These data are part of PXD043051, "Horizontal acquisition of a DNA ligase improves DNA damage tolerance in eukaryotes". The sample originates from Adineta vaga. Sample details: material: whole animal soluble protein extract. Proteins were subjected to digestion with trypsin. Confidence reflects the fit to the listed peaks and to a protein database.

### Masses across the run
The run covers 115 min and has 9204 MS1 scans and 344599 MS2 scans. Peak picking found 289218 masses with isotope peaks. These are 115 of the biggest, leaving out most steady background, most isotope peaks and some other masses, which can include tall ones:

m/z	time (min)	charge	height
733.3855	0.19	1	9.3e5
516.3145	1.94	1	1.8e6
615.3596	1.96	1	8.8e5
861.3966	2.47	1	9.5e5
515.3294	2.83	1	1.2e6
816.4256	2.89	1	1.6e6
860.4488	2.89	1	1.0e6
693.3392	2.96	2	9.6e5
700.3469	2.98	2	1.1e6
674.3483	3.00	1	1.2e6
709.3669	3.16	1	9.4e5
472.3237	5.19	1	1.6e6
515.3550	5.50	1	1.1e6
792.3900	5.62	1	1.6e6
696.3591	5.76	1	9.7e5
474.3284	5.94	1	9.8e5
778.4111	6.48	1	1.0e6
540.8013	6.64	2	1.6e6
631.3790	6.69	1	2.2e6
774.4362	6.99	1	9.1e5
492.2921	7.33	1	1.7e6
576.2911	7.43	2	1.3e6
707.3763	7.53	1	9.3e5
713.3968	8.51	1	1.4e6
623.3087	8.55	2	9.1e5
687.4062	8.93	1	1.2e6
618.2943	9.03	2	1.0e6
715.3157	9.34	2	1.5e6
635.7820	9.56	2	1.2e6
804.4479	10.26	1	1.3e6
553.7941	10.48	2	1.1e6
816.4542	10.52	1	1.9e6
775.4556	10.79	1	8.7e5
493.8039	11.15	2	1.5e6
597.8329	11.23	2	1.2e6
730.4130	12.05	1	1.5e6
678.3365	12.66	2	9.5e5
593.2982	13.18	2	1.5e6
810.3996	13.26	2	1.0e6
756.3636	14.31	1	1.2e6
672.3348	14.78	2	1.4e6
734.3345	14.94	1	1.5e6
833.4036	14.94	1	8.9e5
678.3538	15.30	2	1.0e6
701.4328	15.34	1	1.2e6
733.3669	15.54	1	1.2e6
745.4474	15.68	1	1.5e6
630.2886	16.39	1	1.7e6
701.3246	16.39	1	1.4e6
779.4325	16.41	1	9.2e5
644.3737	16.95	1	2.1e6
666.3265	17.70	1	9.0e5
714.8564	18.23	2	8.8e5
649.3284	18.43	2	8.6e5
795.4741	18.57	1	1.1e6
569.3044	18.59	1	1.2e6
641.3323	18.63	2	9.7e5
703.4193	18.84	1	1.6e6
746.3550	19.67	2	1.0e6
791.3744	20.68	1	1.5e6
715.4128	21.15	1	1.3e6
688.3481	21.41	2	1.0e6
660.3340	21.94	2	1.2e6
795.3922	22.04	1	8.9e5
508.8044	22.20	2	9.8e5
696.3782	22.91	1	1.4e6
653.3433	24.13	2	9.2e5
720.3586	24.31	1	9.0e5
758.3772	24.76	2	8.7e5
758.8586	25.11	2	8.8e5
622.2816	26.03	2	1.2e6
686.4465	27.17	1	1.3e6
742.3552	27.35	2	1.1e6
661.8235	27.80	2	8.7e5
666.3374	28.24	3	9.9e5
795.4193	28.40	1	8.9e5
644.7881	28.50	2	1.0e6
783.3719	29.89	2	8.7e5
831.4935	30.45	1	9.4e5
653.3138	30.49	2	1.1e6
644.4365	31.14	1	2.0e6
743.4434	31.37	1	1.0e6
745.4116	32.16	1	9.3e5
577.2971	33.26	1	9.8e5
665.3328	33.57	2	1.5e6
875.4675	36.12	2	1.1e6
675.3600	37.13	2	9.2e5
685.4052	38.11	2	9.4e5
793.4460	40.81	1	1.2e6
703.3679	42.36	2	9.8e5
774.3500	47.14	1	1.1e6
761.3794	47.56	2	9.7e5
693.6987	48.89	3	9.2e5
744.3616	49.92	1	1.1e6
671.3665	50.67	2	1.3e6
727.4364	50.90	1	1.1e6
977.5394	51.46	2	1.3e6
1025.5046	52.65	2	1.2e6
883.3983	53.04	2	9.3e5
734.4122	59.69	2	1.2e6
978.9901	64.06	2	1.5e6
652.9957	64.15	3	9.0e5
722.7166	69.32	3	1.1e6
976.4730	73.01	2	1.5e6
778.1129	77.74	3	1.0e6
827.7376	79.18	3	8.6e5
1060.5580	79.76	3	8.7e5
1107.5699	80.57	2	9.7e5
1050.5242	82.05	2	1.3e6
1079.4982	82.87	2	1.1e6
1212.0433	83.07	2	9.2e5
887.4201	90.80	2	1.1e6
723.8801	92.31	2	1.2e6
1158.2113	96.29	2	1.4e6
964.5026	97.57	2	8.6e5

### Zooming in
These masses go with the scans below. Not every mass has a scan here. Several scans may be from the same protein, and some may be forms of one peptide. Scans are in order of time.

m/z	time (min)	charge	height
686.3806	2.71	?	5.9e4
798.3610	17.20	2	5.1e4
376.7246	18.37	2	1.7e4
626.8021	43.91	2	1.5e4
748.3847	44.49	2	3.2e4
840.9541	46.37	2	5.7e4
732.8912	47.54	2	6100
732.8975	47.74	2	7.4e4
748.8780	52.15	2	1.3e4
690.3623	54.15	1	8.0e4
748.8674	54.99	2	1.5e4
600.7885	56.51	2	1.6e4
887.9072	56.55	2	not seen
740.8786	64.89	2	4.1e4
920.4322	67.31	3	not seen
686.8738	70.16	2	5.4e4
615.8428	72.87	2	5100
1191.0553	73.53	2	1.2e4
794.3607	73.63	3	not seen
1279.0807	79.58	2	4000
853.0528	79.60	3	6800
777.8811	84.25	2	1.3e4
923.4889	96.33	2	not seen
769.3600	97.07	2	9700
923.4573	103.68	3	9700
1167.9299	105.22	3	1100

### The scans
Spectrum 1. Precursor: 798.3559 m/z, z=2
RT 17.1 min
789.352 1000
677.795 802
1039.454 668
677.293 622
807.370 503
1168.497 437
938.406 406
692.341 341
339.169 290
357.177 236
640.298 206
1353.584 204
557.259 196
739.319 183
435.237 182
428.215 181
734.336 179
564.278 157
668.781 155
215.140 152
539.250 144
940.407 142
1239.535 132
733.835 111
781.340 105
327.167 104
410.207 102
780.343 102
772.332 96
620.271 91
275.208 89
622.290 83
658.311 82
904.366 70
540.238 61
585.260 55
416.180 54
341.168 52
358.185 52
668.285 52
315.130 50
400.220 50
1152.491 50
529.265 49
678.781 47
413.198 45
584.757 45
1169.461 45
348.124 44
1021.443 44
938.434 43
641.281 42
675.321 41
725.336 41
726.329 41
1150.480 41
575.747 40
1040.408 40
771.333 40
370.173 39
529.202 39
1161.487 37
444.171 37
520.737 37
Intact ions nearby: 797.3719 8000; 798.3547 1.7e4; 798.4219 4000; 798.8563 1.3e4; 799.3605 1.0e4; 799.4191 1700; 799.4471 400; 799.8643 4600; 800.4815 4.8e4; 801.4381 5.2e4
What it could be: {"EINAETMDQEC(cam)KK": "99%"}
Protein: Dynein beta chain, ciliary (EDS130_LOCUS5098, A0A813T3S5, Adineta ricciae)
Fragment ions: 215.140 (a2+), 275.208 (y2+), 315.130 (NAE internal), 339.169 (b3-H2O+), 348.124 (TMD internal), 357.177 (b3+), 400.220 (a4+), 410.207 (b4-H2O+), 416.180 (NAET internal), 428.215 (b4+), 435.237 (y3+), 529.265 (a5+), 539.250 (b5-H2O+), 540.238 (b5-NH3+), 557.259 (b5+), 564.278 (y4+), 575.747 (y9-H2O++), 584.757 (y9++), 585.260 (y9++ isotope), 620.271 (y10++), 640.298 (b6-H2O+), 641.281 (b6-NH3+), 658.311 (b6+), 668.285 (y11-H2O++), 668.781 (y11-NH3++), 675.321 (y5-NH3+), 677.293 (y11++), 677.795 (y11++ isotope), 692.341 (y5+), 733.835 (y12++), 734.336 (y12++ isotope), 771.333 (b7-H2O+), 789.352 (b7+), 807.370 (y6+), 904.366 (b8+), 938.406 (y7+), 1021.443 (y8-H2O+), 1039.454 (y8+), 1150.480 (y9-H2O+), 1161.487 (b10+), 1168.497 (y9+), 1239.535 (y10+), 1353.584 (y11+)

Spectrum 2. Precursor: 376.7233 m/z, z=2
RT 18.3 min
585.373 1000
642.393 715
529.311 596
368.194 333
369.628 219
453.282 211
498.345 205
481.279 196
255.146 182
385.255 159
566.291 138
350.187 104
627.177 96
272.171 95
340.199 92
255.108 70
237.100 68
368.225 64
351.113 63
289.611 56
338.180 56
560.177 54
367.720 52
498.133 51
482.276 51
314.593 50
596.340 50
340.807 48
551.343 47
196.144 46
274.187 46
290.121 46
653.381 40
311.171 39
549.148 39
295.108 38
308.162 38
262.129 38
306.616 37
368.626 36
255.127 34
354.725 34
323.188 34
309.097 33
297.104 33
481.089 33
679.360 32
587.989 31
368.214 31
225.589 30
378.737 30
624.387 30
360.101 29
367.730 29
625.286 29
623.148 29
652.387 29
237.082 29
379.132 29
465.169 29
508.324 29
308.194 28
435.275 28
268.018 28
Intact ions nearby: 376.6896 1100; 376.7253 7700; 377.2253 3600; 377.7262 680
What it could be: none found

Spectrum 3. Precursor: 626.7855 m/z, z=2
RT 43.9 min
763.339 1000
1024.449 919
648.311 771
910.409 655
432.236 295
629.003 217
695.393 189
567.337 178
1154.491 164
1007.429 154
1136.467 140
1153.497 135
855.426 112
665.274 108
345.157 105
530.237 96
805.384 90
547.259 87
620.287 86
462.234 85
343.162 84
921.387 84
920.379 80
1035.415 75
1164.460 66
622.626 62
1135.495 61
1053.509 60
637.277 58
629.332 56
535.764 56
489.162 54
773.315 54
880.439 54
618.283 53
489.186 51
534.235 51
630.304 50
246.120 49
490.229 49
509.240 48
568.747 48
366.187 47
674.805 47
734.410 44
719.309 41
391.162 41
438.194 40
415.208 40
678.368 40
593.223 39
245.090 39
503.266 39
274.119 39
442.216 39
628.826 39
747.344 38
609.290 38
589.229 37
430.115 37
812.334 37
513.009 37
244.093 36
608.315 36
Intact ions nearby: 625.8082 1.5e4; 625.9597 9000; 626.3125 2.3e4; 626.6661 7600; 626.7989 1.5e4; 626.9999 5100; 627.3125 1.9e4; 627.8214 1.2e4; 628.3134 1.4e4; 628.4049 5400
What it could be: {"VENFDTDAWR": "99%"}
Protein: Dynein beta chain, ciliary (EDS130_LOCUS5098, A0A813T3S5, Adineta ricciae)
Fragment ions: 244.093 (EN internal), 343.162 (b3+), 391.162 (ENF internal), 415.208 (y3-NH3+), 432.236 (y3+), 462.234 (a4+), 490.229 (b4+), 530.237 (y4-NH3+), 547.259 (y4+), 630.304 (y5-H2O+), 648.311 (y5+), 763.339 (y6+), 910.409 (y7+), 1007.429 (y8-NH3+), 1024.449 (y8+), 1136.467 (y9-NH3+), 1153.497 (y9+), 1154.491 (y9+ isotope)

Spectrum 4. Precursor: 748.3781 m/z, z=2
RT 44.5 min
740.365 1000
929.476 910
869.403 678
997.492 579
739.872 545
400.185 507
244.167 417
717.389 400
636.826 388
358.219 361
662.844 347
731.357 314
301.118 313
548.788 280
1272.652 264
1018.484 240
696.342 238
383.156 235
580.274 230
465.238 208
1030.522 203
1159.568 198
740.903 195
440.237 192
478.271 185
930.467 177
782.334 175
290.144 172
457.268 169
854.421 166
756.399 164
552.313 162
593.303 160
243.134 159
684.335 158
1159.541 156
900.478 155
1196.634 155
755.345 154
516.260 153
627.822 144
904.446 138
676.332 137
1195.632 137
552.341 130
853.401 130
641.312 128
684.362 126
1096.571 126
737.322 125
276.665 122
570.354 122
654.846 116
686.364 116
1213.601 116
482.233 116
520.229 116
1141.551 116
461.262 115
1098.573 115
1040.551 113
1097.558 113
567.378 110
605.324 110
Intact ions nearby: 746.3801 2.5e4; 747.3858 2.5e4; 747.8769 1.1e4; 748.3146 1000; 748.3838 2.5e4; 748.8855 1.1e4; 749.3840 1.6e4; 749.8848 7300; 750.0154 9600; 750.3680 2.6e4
What it could be: {"NGEVVKEFDFSPK": "99%"}
Protein: Dynein beta chain, ciliary (EDS130_LOCUS5098, A0A813T3S5, Adineta ricciae)
Fragment ions: 244.167 (y2+), 301.118 (b3+), 383.156 (b4-NH3+), 400.185 (b4+), 478.271 (y4+), 482.233 (b5-NH3+), 548.788 (y9++), 593.303 (y5+), 662.844 (y11++), 739.872 (parent-NH3++), 740.365 (y6+), 756.399 (b7+), 869.403 (y7+), 997.492 (y8+), 1018.484 (b9+), 1096.571 (y9+), 1195.632 (y10+), 1196.634 (y10+ isotope)

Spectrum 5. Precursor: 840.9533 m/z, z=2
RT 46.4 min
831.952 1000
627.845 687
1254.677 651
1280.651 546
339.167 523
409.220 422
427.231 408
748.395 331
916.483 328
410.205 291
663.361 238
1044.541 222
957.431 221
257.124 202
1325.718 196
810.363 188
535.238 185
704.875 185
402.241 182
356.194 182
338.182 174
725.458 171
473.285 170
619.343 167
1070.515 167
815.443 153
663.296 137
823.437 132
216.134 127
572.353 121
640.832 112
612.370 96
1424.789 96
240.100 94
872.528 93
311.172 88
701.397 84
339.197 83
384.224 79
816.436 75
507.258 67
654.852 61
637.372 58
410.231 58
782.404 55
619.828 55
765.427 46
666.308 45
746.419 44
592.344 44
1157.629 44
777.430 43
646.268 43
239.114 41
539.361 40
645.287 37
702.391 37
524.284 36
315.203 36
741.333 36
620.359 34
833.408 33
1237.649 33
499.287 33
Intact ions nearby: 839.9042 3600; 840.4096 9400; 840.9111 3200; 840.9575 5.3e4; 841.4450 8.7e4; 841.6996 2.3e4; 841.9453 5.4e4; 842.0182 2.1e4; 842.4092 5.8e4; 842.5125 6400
What it could be: {"QQVAPLQTNEVANIR": "50%", "QQVAPLQTNEVANLR": "50%"}
I/L variants: identical fragment masses.
Protein: Dynein beta chain, ciliary (EDS130_LOCUS5098, A0A813T3S5, Adineta ricciae)
Fragment ions for the first candidate: 239.114 (b2-H2O+), 240.100 (b2-NH3+), 257.124 (b2+), 338.182 (b3-H2O+), 339.167 (b3-NH3+), 356.194 (b3+), 402.241 (y3+), 409.220 (b4-H2O+), 410.205 (b4-NH3+), 427.231 (b4+), 473.285 (y4+), 507.258 (b5-NH3+), 524.284 (b5+), 572.353 (y5+), 627.845 (y11++), 637.372 (b6+), 654.852 (y12-NH3++), 663.361 (y12++), 701.397 (y6+), 748.395 (b7-NH3+), 765.427 (b7+), 815.443 (y7+), 831.952 (parent-H2O++), 916.483 (y8+), 1044.541 (y9+), 1157.629 (y10+), 1237.649 (y11-NH3+), 1254.677 (y11+), 1325.718 (y12+), 1424.789 (y13+)

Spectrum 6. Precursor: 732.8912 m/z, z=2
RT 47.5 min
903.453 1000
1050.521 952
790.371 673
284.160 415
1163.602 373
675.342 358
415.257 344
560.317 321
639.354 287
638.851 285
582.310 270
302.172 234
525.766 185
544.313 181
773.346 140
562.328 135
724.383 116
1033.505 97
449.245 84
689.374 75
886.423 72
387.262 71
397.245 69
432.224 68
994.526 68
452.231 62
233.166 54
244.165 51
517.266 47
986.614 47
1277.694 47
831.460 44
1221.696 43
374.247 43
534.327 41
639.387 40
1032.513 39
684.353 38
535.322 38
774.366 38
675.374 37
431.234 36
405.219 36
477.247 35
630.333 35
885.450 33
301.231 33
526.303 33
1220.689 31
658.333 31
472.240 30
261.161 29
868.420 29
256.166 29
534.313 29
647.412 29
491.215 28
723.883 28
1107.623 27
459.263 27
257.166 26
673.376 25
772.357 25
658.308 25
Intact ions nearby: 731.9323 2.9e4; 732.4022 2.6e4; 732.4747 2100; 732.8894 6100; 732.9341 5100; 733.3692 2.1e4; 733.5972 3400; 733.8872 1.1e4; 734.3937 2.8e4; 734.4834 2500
What it could be: {"STLLFLDDKEQR": "99%"}
Protein: Dynein beta chain, ciliary (EDS130_LOCUS5098, A0A813T3S5, Adineta ricciae)
Fragment ions: 233.166 (LF-CO internal), 261.161 (LF internal), 284.160 (b3-H2O+), 302.172 (b3+), 374.247 (LLF internal), 387.262 (a4+), 397.245 (b4-H2O+), 415.257 (b4+), 432.224 (y3+), 452.231 (y7++), 472.240 (LDDK internal), 491.215 (FLDD internal), 525.766 (y8++), 534.327 (a5+), 544.313 (b5-H2O+), 560.317 (y4+), 562.328 (b5+), 582.310 (y9++), 630.333 (y10-NH3++), 638.851 (y10++), 639.354 (y10++ isotope), 675.342 (y5+), 689.374 (y11++), 723.883 (parent-H2O++), 724.383 (parent-NH3++), 772.357 (y6-H2O+), 773.346 (y6-NH3+), 790.371 (y6+), 885.450 (y7-H2O+), 886.423 (y7-NH3+), 903.453 (y7+), 1032.513 (y8-H2O+), 1033.505 (y8-NH3+), 1050.521 (y8+), 1163.602 (y9+)

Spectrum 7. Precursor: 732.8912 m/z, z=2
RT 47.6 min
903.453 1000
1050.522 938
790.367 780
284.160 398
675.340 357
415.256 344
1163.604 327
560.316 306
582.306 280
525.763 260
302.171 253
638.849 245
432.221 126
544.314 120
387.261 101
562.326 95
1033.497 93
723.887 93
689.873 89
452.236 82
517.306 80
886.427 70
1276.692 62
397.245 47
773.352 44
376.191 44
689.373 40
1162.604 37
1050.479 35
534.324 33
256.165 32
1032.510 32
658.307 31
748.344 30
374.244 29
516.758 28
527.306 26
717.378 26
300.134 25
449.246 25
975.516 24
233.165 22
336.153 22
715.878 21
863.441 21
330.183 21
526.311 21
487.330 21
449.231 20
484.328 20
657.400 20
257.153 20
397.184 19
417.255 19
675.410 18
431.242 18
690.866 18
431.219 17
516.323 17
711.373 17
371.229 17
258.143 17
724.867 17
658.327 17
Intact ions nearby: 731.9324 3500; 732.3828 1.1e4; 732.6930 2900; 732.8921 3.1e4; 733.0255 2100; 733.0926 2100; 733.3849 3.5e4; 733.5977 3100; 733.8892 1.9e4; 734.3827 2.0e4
Same precursor as scan 6 and at about the same time. The peaks in common include scan 6's y7+, y7++, y8+, y8++, y9+, y9++, y10++ and y11++.
What it could be: {"STLLFLDDKEQR": "99%"}
Protein: Dynein beta chain, ciliary (EDS130_LOCUS5098, A0A813T3S5, Adineta ricciae)
Fragment ions: 258.143 (KE internal), 284.160 (b3-H2O+), 302.171 (b3+), 374.244 (LLF internal), 387.261 (a4+), 397.245 (b4-H2O+), 415.256 (b4+), 432.221 (y3+), 452.236 (y7++), 487.330 (LLFL internal), 516.758 (y8-H2O++), 525.763 (y8++), 544.314 (b5-H2O+), 560.316 (y4+), 562.326 (b5+), 582.306 (y9++), 638.849 (y10++), 657.400 (b6-H2O+), 675.340 (y5+), 675.410 (b6+), 689.373 (y11++), 723.887 (parent-H2O++), 790.367 (y6+), 886.427 (y7-NH3+), 903.453 (y7+), 1032.510 (y8-H2O+), 1033.497 (y8-NH3+), 1050.522 (y8+), 1162.604 (b10+), 1163.604 (y9+), 1276.692 (y10+)

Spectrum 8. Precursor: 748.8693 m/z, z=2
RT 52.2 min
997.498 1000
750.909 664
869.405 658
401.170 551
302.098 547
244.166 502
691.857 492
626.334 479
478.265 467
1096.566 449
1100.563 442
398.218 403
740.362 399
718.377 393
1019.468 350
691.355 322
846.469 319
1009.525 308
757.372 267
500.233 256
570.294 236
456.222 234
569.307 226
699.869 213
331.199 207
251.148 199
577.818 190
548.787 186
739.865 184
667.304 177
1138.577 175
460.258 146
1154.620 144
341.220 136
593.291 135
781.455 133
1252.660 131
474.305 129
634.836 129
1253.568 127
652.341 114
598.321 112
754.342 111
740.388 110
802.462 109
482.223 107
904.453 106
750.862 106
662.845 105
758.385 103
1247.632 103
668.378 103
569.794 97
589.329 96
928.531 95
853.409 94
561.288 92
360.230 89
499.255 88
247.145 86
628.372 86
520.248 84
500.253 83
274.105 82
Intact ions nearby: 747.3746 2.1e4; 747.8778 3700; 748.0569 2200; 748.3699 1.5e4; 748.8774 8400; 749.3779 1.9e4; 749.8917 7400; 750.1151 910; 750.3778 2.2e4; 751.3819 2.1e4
Relative to scan 4, this peptide measures about 0.98 Da heavier. Recurring here: that scan's y4+, y5+, y6+, y7+, y8+, y9+, y9++ and y11++. Moved by the same mass: scan 4's b3+ to 302.098, b4+ to 401.170, b7+ to 757.372, b9+ to 1019.468.
What it could be: {"N(deam)GEVVKEFDFSPK": "99%"}
Protein: Dynein beta chain, ciliary (EDS130_LOCUS5098, A0A813T3S5, Adineta ricciae)
Fragment ions: 244.166 (y2+), 274.105 (a3+), 302.098 (b3+), 331.199 (y3+), 401.170 (b4+), 460.258 (y4-H2O+), 478.265 (y4+), 482.223 (b5-H2O+), 499.255 (y8++), 500.233 (b5+), 548.787 (y9++), 593.291 (y5+), 598.321 (y10++), 662.845 (y11++), 667.304 (b12-NH3++), 691.355 (y12++), 691.857 (y12++ isotope), 739.865 (parent-H2O++), 740.362 (y6+), 757.372 (b7+), 869.405 (y7+), 997.498 (y8+), 1019.468 (b9+), 1096.566 (y9+), 1253.568 (b11+)

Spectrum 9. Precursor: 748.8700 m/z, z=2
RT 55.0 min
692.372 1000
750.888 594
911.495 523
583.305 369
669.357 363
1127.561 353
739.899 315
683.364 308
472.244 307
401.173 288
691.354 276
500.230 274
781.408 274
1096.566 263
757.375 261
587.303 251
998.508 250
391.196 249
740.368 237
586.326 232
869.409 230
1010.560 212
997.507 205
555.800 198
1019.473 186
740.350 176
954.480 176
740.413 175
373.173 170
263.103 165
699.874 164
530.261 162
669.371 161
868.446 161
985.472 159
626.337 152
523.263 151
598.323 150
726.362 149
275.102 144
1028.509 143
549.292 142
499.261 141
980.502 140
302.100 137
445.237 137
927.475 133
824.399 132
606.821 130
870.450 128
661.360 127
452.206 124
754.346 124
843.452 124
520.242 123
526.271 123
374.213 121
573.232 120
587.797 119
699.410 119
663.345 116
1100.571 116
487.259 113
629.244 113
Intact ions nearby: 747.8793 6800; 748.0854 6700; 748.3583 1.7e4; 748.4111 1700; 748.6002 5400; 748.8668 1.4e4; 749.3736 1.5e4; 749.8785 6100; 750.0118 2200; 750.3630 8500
The same precursor as scan 8, but 3 min later. Shared peaks include that scan's b9+, y6+, y7+, y8+, y8++, y9+, y10++ and y12++.
What it could be: {"N(deam)GEVVKEFDFSPK": "98%"}
Protein: Dynein beta chain, ciliary (EDS130_LOCUS5098, A0A813T3S5, Adineta ricciae)
Fragment ions: 302.100 (b3+), 373.173 (a4+), 401.173 (b4+), 472.244 (a5+), 499.261 (y8++), 500.230 (b5+), 520.242 (KEFD internal), 598.323 (y10++), 691.354 (y12++), 740.350 (parent-NH3++), 740.368 (y6+), 757.375 (b7+), 869.409 (y7+), 997.507 (y8+), 998.508 (y8+ isotope), 1019.473 (b9+), 1096.566 (y9+)

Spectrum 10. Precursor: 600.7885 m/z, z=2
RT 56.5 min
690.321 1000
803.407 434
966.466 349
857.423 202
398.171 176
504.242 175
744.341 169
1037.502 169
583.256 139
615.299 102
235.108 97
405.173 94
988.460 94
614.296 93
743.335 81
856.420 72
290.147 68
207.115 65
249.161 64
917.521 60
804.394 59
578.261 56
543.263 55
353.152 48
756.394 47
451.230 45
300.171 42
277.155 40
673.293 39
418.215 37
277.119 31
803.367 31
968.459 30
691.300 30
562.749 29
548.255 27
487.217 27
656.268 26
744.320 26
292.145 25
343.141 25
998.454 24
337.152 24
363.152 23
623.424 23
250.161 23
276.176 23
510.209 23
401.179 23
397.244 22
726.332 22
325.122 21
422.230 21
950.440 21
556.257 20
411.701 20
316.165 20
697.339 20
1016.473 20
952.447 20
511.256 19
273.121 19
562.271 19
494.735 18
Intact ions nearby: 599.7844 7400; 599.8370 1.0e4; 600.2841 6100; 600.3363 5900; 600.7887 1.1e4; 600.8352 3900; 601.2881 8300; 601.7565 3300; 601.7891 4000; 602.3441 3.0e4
What it could be: {"YAYLWVDDR": "99%"}
Protein: Dynein beta chain, ciliary (EDS130_LOCUS5098, A0A813T3S5, Adineta ricciae)
Fragment ions: 207.115 (a2+), 235.108 (b2+), 249.161 (YL-CO internal), 273.121 (y2-NH3+), 277.155 (YL internal), 290.147 (y2+), 300.171 (LW internal), 337.152 (y5-NH3++), 398.171 (b3+), 405.173 (y3+), 487.217 (y4-NH3+), 504.242 (y4+), 511.256 (b4+), 673.293 (y5-NH3+), 690.321 (y5+), 697.339 (b5+), 803.407 (y6+), 966.466 (y7+), 1037.502 (y8+)
Further peaks fit a co-eluting peptide: NPMLEYFER, 2+, precursor 599.78. Ions: 451.230 (y3+), 614.296 (y4+), 743.335 (y5+), 856.420 (y6+)

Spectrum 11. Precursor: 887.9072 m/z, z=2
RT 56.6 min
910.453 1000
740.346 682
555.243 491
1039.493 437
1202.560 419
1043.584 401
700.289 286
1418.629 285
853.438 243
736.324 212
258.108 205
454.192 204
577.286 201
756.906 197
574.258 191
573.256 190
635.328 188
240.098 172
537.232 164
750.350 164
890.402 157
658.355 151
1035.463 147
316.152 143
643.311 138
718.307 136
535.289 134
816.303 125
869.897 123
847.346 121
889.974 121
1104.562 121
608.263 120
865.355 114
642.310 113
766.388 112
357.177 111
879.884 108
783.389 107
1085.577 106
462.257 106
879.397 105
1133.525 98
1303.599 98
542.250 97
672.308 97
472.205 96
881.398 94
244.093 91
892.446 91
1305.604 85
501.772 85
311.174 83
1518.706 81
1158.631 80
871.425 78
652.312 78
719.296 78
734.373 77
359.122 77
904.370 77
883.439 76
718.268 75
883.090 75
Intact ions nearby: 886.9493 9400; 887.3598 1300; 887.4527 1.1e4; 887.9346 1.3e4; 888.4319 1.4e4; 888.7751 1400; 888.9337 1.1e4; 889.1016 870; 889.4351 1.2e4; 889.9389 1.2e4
What it could be: {"EQVDTYEGIYDEVSK": "99%"}
Protein: Dynein beta chain, ciliary (EDS130_LOCUS5098, A0A813T3S5, Adineta ricciae)
Fragment ions: 240.098 (b2-H2O+), 258.108 (b2+), 316.152 (VDT internal), 357.177 (b3+), 454.192 (b4-H2O+), 462.257 (y4+), 472.205 (b4+), 555.243 (b5-H2O+), 573.256 (b5+), 577.286 (y5+), 643.311 (y11-H2O++), 652.312 (y11++), 718.307 (b6-H2O+), 719.296 (b6-NH3+), 736.324 (b6+), 740.346 (y6+), 750.350 (y13-H2O++), 847.346 (b7-H2O+), 853.438 (y7+), 865.355 (b7+), 879.397 (parent-NH3++), 892.446 (y8-H2O+), 904.370 (b8-H2O+), 910.453 (y8+), 1035.463 (b9+), 1039.493 (y9+), 1202.560 (y10+), 1303.599 (y11+), 1418.629 (y12+)

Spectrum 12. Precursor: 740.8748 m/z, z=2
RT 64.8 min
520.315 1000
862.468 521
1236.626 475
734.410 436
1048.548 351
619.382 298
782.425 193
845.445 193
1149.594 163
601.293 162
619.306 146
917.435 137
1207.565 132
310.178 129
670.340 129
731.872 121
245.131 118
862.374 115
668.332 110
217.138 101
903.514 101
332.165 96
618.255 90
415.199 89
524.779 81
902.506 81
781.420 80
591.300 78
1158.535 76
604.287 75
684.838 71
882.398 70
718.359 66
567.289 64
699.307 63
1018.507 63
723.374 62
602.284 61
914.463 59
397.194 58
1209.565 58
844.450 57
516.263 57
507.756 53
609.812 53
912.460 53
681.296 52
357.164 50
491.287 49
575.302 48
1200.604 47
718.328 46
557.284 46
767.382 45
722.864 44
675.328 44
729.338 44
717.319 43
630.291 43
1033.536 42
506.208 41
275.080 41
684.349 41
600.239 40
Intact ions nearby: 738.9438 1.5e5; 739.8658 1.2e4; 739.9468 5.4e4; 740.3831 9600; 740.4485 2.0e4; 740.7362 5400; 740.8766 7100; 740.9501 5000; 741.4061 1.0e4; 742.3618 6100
What it could be: {"LMSTWQDVPLYK": "99%"}
Protein: Dynein beta chain, ciliary (EDS130_LOCUS5098, A0A813T3S5, Adineta ricciae)
Fragment ions: 217.138 (a2+), 245.131 (b2+), 310.178 (y2+), 332.165 (b3+), 415.199 (b4-H2O+), 506.208 (MSTW internal), 516.263 (y8-NH3++), 520.315 (y4+), 524.779 (y8++), 575.302 (y9++), 609.812 (y10-H2O++), 619.382 (y5+), 675.328 (y11-H2O++), 729.338 (b6-H2O+), 731.872 (parent-H2O++), 734.410 (y6+), 844.450 (y7-H2O+), 845.445 (y7-NH3+), 862.374 (b7+), 862.468 (y7+), 1048.548 (y8+), 1149.594 (y9+), 1236.626 (y10+)

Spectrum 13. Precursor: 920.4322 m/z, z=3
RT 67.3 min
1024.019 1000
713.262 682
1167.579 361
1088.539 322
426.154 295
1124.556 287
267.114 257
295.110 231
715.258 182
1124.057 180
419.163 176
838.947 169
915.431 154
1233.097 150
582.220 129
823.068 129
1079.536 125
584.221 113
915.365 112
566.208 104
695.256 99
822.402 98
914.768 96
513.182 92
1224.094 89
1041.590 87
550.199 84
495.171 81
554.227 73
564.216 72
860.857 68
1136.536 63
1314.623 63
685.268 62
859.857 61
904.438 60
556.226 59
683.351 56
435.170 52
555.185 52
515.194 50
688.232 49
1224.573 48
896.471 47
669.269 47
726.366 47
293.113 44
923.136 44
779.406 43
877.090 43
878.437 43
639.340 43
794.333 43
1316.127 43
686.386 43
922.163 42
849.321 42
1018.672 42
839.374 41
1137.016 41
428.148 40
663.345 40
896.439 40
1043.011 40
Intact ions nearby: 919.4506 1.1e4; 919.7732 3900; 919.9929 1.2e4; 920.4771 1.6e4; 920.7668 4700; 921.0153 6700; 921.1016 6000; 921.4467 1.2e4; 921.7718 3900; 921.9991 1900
What it could be: no confident match

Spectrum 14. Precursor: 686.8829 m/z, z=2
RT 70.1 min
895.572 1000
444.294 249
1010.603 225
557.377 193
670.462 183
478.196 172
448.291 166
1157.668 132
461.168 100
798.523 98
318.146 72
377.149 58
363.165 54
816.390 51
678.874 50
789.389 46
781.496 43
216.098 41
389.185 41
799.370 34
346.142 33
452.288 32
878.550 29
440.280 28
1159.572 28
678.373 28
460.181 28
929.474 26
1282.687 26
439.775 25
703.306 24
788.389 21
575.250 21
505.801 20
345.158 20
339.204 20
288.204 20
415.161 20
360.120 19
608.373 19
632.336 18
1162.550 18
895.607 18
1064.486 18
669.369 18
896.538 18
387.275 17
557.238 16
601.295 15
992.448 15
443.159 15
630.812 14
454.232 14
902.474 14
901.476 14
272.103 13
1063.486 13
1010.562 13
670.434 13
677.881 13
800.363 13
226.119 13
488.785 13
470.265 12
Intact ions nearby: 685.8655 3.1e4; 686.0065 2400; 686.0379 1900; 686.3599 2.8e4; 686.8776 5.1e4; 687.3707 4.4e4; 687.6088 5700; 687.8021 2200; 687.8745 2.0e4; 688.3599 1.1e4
What it could be: {"TNFDPQLIGVLR": "99%"}
Protein: Dynein beta chain, ciliary (EDS130_LOCUS5098, A0A813T3S5, Adineta ricciae)
Fragment ions: 216.098 (b2+), 226.119 (PQ internal), 288.204 (y2+), 339.204 (PQL internal), 345.158 (b3-H2O+), 346.142 (b3-NH3+), 363.165 (b3+), 377.149 (NFD internal), 387.275 (y3+), 439.775 (y8-NH3++), 444.294 (y4+), 448.291 (y8++), 452.288 (PQLI internal), 454.232 (DPQL internal), 460.181 (b4-H2O+), 461.168 (b4-NH3+), 478.196 (b4+), 505.801 (y9++), 557.238 (b5-H2O+), 557.377 (y5+), 575.250 (b5+), 670.462 (y6+), 677.881 (parent-H2O++), 678.373 (parent-NH3++), 703.306 (b6+), 781.496 (y7-NH3+), 798.523 (y7+), 799.370 (b7-NH3+), 816.390 (b7+), 878.550 (y8-NH3+), 895.572 (y8+), 901.476 (a8+), 902.474 (a8+ isotope), 929.474 (b8+), 1010.603 (y9+), 1157.668 (y10+)

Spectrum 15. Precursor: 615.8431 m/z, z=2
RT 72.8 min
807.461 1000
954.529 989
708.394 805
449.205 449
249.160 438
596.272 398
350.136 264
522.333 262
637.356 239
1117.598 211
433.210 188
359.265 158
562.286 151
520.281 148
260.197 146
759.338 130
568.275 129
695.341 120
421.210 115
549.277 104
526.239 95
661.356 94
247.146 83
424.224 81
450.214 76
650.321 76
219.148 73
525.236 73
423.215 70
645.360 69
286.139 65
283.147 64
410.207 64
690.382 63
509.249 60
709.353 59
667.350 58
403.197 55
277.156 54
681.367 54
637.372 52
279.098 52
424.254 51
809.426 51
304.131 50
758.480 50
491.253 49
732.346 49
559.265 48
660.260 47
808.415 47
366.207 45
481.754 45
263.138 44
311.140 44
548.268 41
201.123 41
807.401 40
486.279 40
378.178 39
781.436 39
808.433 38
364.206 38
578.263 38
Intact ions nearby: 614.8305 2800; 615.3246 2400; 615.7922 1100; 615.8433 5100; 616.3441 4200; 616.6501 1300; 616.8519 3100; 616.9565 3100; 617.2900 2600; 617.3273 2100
What it could be: {"IYFVADYVLK": "99%"}
Protein: Dynein beta chain, ciliary (EDS130_LOCUS5098, A0A813T3S5, Adineta ricciae)
Fragment ions: 219.148 (FV-CO internal), 247.146 (FV internal), 249.160 (a2+), 260.197 (y2+), 263.138 (YV internal), 277.156 (b2+), 279.098 (DY internal), 283.147 (YF-CO internal), 286.139 (VAD internal), 311.140 (YF internal), 350.136 (ADY internal), 359.265 (y3+), 410.207 (YFV internal), 424.224 (b3+), 433.210 (FVAD internal), 449.205 (VADY internal), 491.253 (DYVL internal), 522.333 (y4+), 637.356 (y5+), 690.382 (y6-H2O+), 708.394 (y6+), 709.353 (b6+), 807.461 (y7+), 954.529 (y8+), 1117.598 (y9+)

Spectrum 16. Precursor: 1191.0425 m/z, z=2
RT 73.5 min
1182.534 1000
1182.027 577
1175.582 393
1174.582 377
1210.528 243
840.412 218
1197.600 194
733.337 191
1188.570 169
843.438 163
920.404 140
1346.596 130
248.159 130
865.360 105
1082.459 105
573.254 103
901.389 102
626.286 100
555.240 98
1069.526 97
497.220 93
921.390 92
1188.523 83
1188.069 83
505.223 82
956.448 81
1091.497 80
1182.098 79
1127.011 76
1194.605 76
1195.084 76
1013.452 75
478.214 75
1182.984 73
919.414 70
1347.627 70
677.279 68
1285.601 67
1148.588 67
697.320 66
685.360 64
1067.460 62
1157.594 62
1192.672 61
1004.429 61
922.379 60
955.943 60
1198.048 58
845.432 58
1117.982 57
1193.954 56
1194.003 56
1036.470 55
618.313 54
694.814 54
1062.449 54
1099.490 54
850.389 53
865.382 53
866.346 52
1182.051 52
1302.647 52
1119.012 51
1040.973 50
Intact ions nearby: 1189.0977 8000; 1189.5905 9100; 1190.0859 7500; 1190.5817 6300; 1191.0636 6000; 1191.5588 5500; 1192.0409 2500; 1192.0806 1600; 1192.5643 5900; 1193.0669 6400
Against scan 11, this peptide measures about 606.27 Da heavier. The peaks in common include that scan's b5+ and b7+. Moved by the same mass: scan 11's y6+ to 1346.596 (y11+ here).
What it could be: {"EQVDTYEGIYDEVSKFDDTK": "90%"}
Protein: Dynein beta chain, ciliary (EDS130_LOCUS5098, A0A813T3S5, Adineta ricciae)
Fragment ions: 248.159 (y2+), 478.214 (y4+), 555.240 (b5-H2O+), 573.254 (b5+), 840.412 (y7+), 865.360 (b7+), 922.379 (b8+), 1004.429 (y17-NH3++), 1067.460 (b18++), 1117.982 (b19++), 1182.027 (parent-H2O++), 1182.534 (parent-NH3++), 1346.596 (y11+)

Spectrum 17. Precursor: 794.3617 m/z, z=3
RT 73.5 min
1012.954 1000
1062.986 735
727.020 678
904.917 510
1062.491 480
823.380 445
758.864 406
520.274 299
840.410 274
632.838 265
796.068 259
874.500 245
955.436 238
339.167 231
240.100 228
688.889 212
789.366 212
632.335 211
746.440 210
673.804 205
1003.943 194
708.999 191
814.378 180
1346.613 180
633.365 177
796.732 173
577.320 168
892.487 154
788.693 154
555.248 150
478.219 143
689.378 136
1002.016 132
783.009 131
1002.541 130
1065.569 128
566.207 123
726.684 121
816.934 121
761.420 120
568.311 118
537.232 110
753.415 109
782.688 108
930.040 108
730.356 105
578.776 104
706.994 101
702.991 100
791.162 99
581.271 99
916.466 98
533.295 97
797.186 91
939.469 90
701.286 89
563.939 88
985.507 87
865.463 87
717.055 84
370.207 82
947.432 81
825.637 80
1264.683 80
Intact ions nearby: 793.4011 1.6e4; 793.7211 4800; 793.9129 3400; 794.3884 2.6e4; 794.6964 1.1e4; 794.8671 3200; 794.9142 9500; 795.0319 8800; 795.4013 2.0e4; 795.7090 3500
Same neutral mass as scan 16, at another charge and at about the same time. The peaks in common include that scan's y4+, y7+ and y11+.
What it could be: {"EQVDTYEGIYDEVSKFDDTK": "99%"}
Protein: Dynein beta chain, ciliary (EDS130_LOCUS5098, A0A813T3S5, Adineta ricciae)
Fragment ions: 240.100 (b2-H2O+), 339.167 (b3-H2O+), 478.219 (y4+), 555.248 (b5-H2O+), 673.804 (y11++), 730.356 (y12++), 758.864 (y13++), 788.693 (parent-NH3+++), 814.378 (y14-H2O++), 823.380 (y14++), 840.410 (y7+), 904.917 (y15++), 939.469 (y8+), 955.436 (y16++), 1003.943 (y17-H2O++), 1012.954 (y17++), 1062.491 (y18++), 1062.986 (y18++ isotope), 1346.613 (y11+)

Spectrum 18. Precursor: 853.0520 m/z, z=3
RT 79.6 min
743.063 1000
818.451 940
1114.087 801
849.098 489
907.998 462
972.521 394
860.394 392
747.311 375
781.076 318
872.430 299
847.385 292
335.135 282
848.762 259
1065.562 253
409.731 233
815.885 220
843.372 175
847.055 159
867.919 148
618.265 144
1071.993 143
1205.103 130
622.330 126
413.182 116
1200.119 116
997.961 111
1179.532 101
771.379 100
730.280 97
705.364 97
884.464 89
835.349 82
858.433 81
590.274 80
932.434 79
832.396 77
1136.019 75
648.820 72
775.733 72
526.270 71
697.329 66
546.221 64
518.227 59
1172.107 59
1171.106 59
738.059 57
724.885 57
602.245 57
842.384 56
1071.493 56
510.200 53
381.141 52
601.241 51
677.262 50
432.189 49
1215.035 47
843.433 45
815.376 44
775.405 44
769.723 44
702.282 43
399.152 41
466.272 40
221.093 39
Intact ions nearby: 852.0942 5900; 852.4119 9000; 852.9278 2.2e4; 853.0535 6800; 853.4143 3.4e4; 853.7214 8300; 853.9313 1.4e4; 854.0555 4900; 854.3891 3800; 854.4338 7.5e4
What it could be: {"QASEFMEPLDLFKGEPDESMEK": "90%"}
Protein: Dynein beta chain, ciliary (EDS130_LOCUS5098, A0A813T3S5, Adineta ricciae)
Fragment ions: 399.152 (b4-NH3+), 546.221 (b5-NH3+), 677.262 (b6-NH3+), 835.349 (y7+), 847.055 (parent-H2O+++), 847.385 (parent-NH3+++), 867.919 (y15++), 932.434 (y16++), 997.961 (y17++), 1071.493 (y18++), 1136.019 (y19++), 1179.532 (y20++), 1215.035 (y21++)

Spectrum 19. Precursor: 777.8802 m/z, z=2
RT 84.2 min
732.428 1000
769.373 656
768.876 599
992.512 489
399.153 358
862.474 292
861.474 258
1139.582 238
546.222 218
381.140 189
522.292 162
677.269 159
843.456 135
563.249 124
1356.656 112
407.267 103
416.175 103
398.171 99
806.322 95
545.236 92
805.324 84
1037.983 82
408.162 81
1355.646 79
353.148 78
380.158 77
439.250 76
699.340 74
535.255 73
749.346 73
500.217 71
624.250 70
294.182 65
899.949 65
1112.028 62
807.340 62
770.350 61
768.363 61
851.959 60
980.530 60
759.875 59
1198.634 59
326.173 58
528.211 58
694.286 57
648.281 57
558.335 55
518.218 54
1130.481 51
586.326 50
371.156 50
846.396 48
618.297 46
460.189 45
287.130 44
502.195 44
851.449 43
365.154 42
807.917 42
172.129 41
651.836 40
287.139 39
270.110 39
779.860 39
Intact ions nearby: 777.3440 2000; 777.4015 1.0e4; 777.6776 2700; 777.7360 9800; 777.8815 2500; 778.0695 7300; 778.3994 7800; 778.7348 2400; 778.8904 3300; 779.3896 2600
What it could be: {"QASEFMEPLDLFK": "99%"}
Protein: Dynein beta chain, ciliary (EDS130_LOCUS5098, A0A813T3S5, Adineta ricciae)
Fragment ions: 270.110 (b3-NH3+), 287.139 (b3+), 294.182 (y2+), 326.173 (PLD internal), 398.171 (b4-H2O+), 399.153 (b4-NH3+), 407.267 (y3+), 408.162 (EFM internal), 416.175 (b4+), 522.292 (y4+), 535.255 (a5+), 545.236 (b5-H2O+), 546.222 (b5-NH3+), 563.249 (b5+), 586.326 (PLDLF internal), 677.269 (b6-NH3+), 694.286 (b6+), 732.428 (y6+), 768.876 (parent-H2O++), 769.373 (parent-NH3++), 805.324 (b7-H2O+), 843.456 (y7-H2O+), 861.474 (y7+), 992.512 (y8+), 1130.481 (b10-H2O+), 1139.582 (y9+), 1355.646 (y11+), 1356.656 (y11+ isotope)

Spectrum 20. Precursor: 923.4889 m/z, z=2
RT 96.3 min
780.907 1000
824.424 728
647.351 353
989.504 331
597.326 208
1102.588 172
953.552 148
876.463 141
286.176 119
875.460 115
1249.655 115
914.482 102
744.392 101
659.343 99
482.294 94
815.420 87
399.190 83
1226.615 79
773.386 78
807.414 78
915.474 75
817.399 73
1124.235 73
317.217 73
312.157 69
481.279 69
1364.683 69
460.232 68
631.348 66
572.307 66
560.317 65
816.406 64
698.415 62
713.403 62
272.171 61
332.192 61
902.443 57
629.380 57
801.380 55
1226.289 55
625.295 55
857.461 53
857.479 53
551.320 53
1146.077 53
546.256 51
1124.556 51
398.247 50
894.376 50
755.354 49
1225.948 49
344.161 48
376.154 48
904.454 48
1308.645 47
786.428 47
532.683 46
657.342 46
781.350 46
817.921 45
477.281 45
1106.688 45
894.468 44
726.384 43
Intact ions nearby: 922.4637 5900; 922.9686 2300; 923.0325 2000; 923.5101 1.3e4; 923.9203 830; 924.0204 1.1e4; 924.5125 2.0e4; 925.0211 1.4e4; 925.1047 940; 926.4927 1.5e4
What it could be: {"VVSPVDFLNDISWGGIK": "99%"}
Protein: a variant or close relative of Dynein beta chain, ciliary (EDS130_LOCUS5098, A0A813T3S5, Adineta ricciae)
Fragment ions: 286.176 (b3+), 312.157 (PVD internal), 317.217 (y3+), 399.190 (SPVD internal), 482.294 (b5+), 560.317 (y5+), 572.307 (PVDFL internal), 597.326 (b6+), 647.351 (y6+), 726.384 (b7-H2O+), 744.392 (b7+), 780.907 (y14++), 815.420 (y15-H2O++), 824.424 (y15++), 857.479 (b8+), 875.460 (y8+), 914.482 (parent-H2O++), 989.504 (y9+), 1102.588 (y10+), 1249.655 (y11+), 1364.683 (y12+)

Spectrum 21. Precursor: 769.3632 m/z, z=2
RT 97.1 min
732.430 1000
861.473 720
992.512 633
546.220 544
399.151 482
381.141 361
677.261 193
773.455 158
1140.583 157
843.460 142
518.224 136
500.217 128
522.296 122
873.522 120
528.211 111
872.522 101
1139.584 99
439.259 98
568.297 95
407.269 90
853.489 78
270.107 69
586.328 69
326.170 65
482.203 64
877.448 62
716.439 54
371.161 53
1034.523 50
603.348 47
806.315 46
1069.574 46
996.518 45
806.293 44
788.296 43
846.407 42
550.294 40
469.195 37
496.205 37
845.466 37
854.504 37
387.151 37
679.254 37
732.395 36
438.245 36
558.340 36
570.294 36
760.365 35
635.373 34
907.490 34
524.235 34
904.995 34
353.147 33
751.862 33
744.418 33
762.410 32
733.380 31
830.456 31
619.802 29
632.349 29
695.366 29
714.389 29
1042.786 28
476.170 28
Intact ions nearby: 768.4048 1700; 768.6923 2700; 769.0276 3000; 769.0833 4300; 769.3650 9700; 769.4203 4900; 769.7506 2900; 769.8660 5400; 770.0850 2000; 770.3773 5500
Compared with scan 19, the neutral mass is about 17.03 Da lighter. The peaks in common include that scan's y3+, y4+, y6+, y7+, y8+ and y9+. Shifted by that mass: that scan's b3+ to 270.107, b4+ to 399.151, b5+ to 546.220, b6+ to 677.261.
What it could be: {"(pyro)-QASEFMEPLDLFK": "99%"}
Protein: Dynein beta chain, ciliary (EDS130_LOCUS5098, A0A813T3S5, Adineta ricciae)
Fragment ions: 270.107 (b3+), 326.170 (PLD internal), 381.141 (b4-H2O+), 399.151 (b4+), 407.269 (y3+), 518.224 (a5+), 522.296 (y4+), 528.211 (b5-H2O+), 546.220 (b5+), 570.294 (y9++), 586.328 (PLDLF internal), 635.373 (y5+), 677.261 (b6+), 732.430 (y6+), 760.365 (parent-H2O++), 788.296 (b7-H2O+), 843.460 (y7-H2O+), 861.473 (y7+), 992.512 (y8+), 1139.584 (y9+)

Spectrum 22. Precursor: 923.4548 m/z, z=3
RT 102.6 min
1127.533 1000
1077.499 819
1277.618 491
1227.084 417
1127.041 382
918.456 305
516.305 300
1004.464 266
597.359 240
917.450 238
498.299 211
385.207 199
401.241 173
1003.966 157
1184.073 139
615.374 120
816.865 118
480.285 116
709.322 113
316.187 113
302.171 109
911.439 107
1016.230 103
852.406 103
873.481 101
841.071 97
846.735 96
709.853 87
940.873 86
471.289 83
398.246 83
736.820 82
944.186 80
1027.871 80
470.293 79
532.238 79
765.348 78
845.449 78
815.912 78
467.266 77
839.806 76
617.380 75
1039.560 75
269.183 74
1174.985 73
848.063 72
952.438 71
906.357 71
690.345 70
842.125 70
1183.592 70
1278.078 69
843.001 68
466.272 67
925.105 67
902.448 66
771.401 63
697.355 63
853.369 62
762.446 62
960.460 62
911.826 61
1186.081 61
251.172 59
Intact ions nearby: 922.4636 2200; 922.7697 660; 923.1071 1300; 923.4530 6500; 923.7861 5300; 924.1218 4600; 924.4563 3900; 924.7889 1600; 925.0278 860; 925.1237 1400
What it could be: {"TLTSLVFNIFEQFKDEFETMSNK": "90%"}
Protein: Dynein beta chain, ciliary (EDS130_LOCUS5098, A0A813T3S5, Adineta ricciae)
Fragment ions: 302.171 (LTS internal), 316.187 (b3+), 385.207 (b4-H2O+), 401.241 (TSLV internal), 498.299 (b5-H2O+), 516.305 (b5+), 597.359 (b6-H2O+), 615.374 (b6+), 709.322 (y6+), 762.446 (b7+), 816.865 (y13++), 917.450 (parent-H2O+++), 1003.966 (y16++), 1004.464 (y16++ isotope), 1077.499 (y17++), 1127.041 (y18++), 1127.533 (y18++ isotope), 1183.592 (y19++), 1227.084 (y20++), 1277.618 (y21++)

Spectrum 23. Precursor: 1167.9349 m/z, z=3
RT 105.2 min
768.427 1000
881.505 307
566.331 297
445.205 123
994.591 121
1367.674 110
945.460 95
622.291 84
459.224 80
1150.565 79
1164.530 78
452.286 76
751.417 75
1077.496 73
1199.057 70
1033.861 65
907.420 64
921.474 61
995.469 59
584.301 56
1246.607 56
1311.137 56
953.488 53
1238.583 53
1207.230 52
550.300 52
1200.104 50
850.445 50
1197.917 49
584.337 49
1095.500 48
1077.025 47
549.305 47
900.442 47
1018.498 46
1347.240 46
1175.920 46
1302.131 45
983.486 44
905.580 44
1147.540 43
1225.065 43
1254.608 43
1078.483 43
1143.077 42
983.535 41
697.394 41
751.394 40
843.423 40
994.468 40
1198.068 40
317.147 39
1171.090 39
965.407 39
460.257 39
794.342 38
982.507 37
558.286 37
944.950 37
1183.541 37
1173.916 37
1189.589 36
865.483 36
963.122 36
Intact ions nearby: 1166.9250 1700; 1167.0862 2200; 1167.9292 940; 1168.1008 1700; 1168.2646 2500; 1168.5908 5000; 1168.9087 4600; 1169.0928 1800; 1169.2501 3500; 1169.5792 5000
What it could be: {"DVIMYGDLSTSPVEQLSAMIDELLIPILQNPS": "90%"}
Protein: Dynein beta chain, ciliary (EDS130_LOCUS5098, A0A813T3S5, Adineta ricciae)
Fragment ions: 317.147 (y3+), 445.205 (y4+), 452.286 (PILQ internal), 459.224 (b4+), 558.286 (y5+), 566.331 (PILQN internal), 622.291 (b5+), 751.394 (y7-NH3+), 768.427 (y7+), 794.342 (b7+), 881.505 (y8+), 907.420 (b8+), 994.468 (b9+), 994.591 (y9+), 1077.496 (b10-H2O+), 1095.500 (b10+), 1164.530 (b11-H2O+)

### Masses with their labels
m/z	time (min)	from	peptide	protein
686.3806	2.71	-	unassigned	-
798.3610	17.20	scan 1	EINAETMDQEC(cam)KK	Dynein beta chain, ciliary (A0A813T3S5)
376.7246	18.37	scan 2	unassigned	-
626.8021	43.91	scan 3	VENFDTDAWR	Dynein beta chain, ciliary (A0A813T3S5)
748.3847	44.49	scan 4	NGEVVKEFDFSPK	Dynein beta chain, ciliary (A0A813T3S5)
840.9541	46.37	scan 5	QQVAPLQTNEVANIR (I or L uncertain)	Dynein beta chain, ciliary (A0A813T3S5)
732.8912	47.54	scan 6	STLLFLDDKEQR	Dynein beta chain, ciliary (A0A813T3S5)
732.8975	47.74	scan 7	STLLFLDDKEQR	Dynein beta chain, ciliary (A0A813T3S5)
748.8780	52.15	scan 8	N(deam)GEVVKEFDFSPK	Dynein beta chain, ciliary (A0A813T3S5)
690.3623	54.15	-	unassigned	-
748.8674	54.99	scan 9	N(deam)GEVVKEFDFSPK	Dynein beta chain, ciliary (A0A813T3S5)
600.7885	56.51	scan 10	YAYLWVDDR	Dynein beta chain, ciliary (A0A813T3S5)
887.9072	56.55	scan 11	EQVDTYEGIYDEVSK	Dynein beta chain, ciliary (A0A813T3S5)
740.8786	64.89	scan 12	LMSTWQDVPLYK	Dynein beta chain, ciliary (A0A813T3S5)
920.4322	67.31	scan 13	unassigned	-
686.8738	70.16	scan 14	TNFDPQLIGVLR	Dynein beta chain, ciliary (A0A813T3S5)
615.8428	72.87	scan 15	IYFVADYVLK	Dynein beta chain, ciliary (A0A813T3S5)
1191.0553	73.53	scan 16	EQVDTYEGIYDEVSKFDDTK	Dynein beta chain, ciliary (A0A813T3S5)
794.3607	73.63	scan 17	EQVDTYEGIYDEVSKFDDTK	Dynein beta chain, ciliary (A0A813T3S5)
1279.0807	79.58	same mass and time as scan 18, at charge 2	QASEFMEPLDLFKGEPDESMEK	Dynein beta chain, ciliary (A0A813T3S5)
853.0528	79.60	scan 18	QASEFMEPLDLFKGEPDESMEK	Dynein beta chain, ciliary (A0A813T3S5)
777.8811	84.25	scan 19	QASEFMEPLDLFK	Dynein beta chain, ciliary (A0A813T3S5)
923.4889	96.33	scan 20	VVSPVDFLNDISWGGIK	a variant or close relative of Dynein beta chain, ciliary (A0A813T3S5)
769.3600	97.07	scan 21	(pyro)-QASEFMEPLDLFK	Dynein beta chain, ciliary (A0A813T3S5)
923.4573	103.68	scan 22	TLTSLVFNIFEQFKDEFETMSNK	Dynein beta chain, ciliary (A0A813T3S5)
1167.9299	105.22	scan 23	DVIMYGDLSTSPVEQLSAMIDELLIPILQNPS	Dynein beta chain, ciliary (A0A813T3S5)

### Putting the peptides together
- Scans 1, 3, 4, 5, 6, 7, 8, 9, 10, 11, 12, 14, 15, 16, 17, 18, 19, 20, 21, 22 and 23: 16 peptides of Dynein beta chain, ciliary (EDS130_LOCUS5098, A0A813T3S5, Adineta ricciae) or of its close relatives.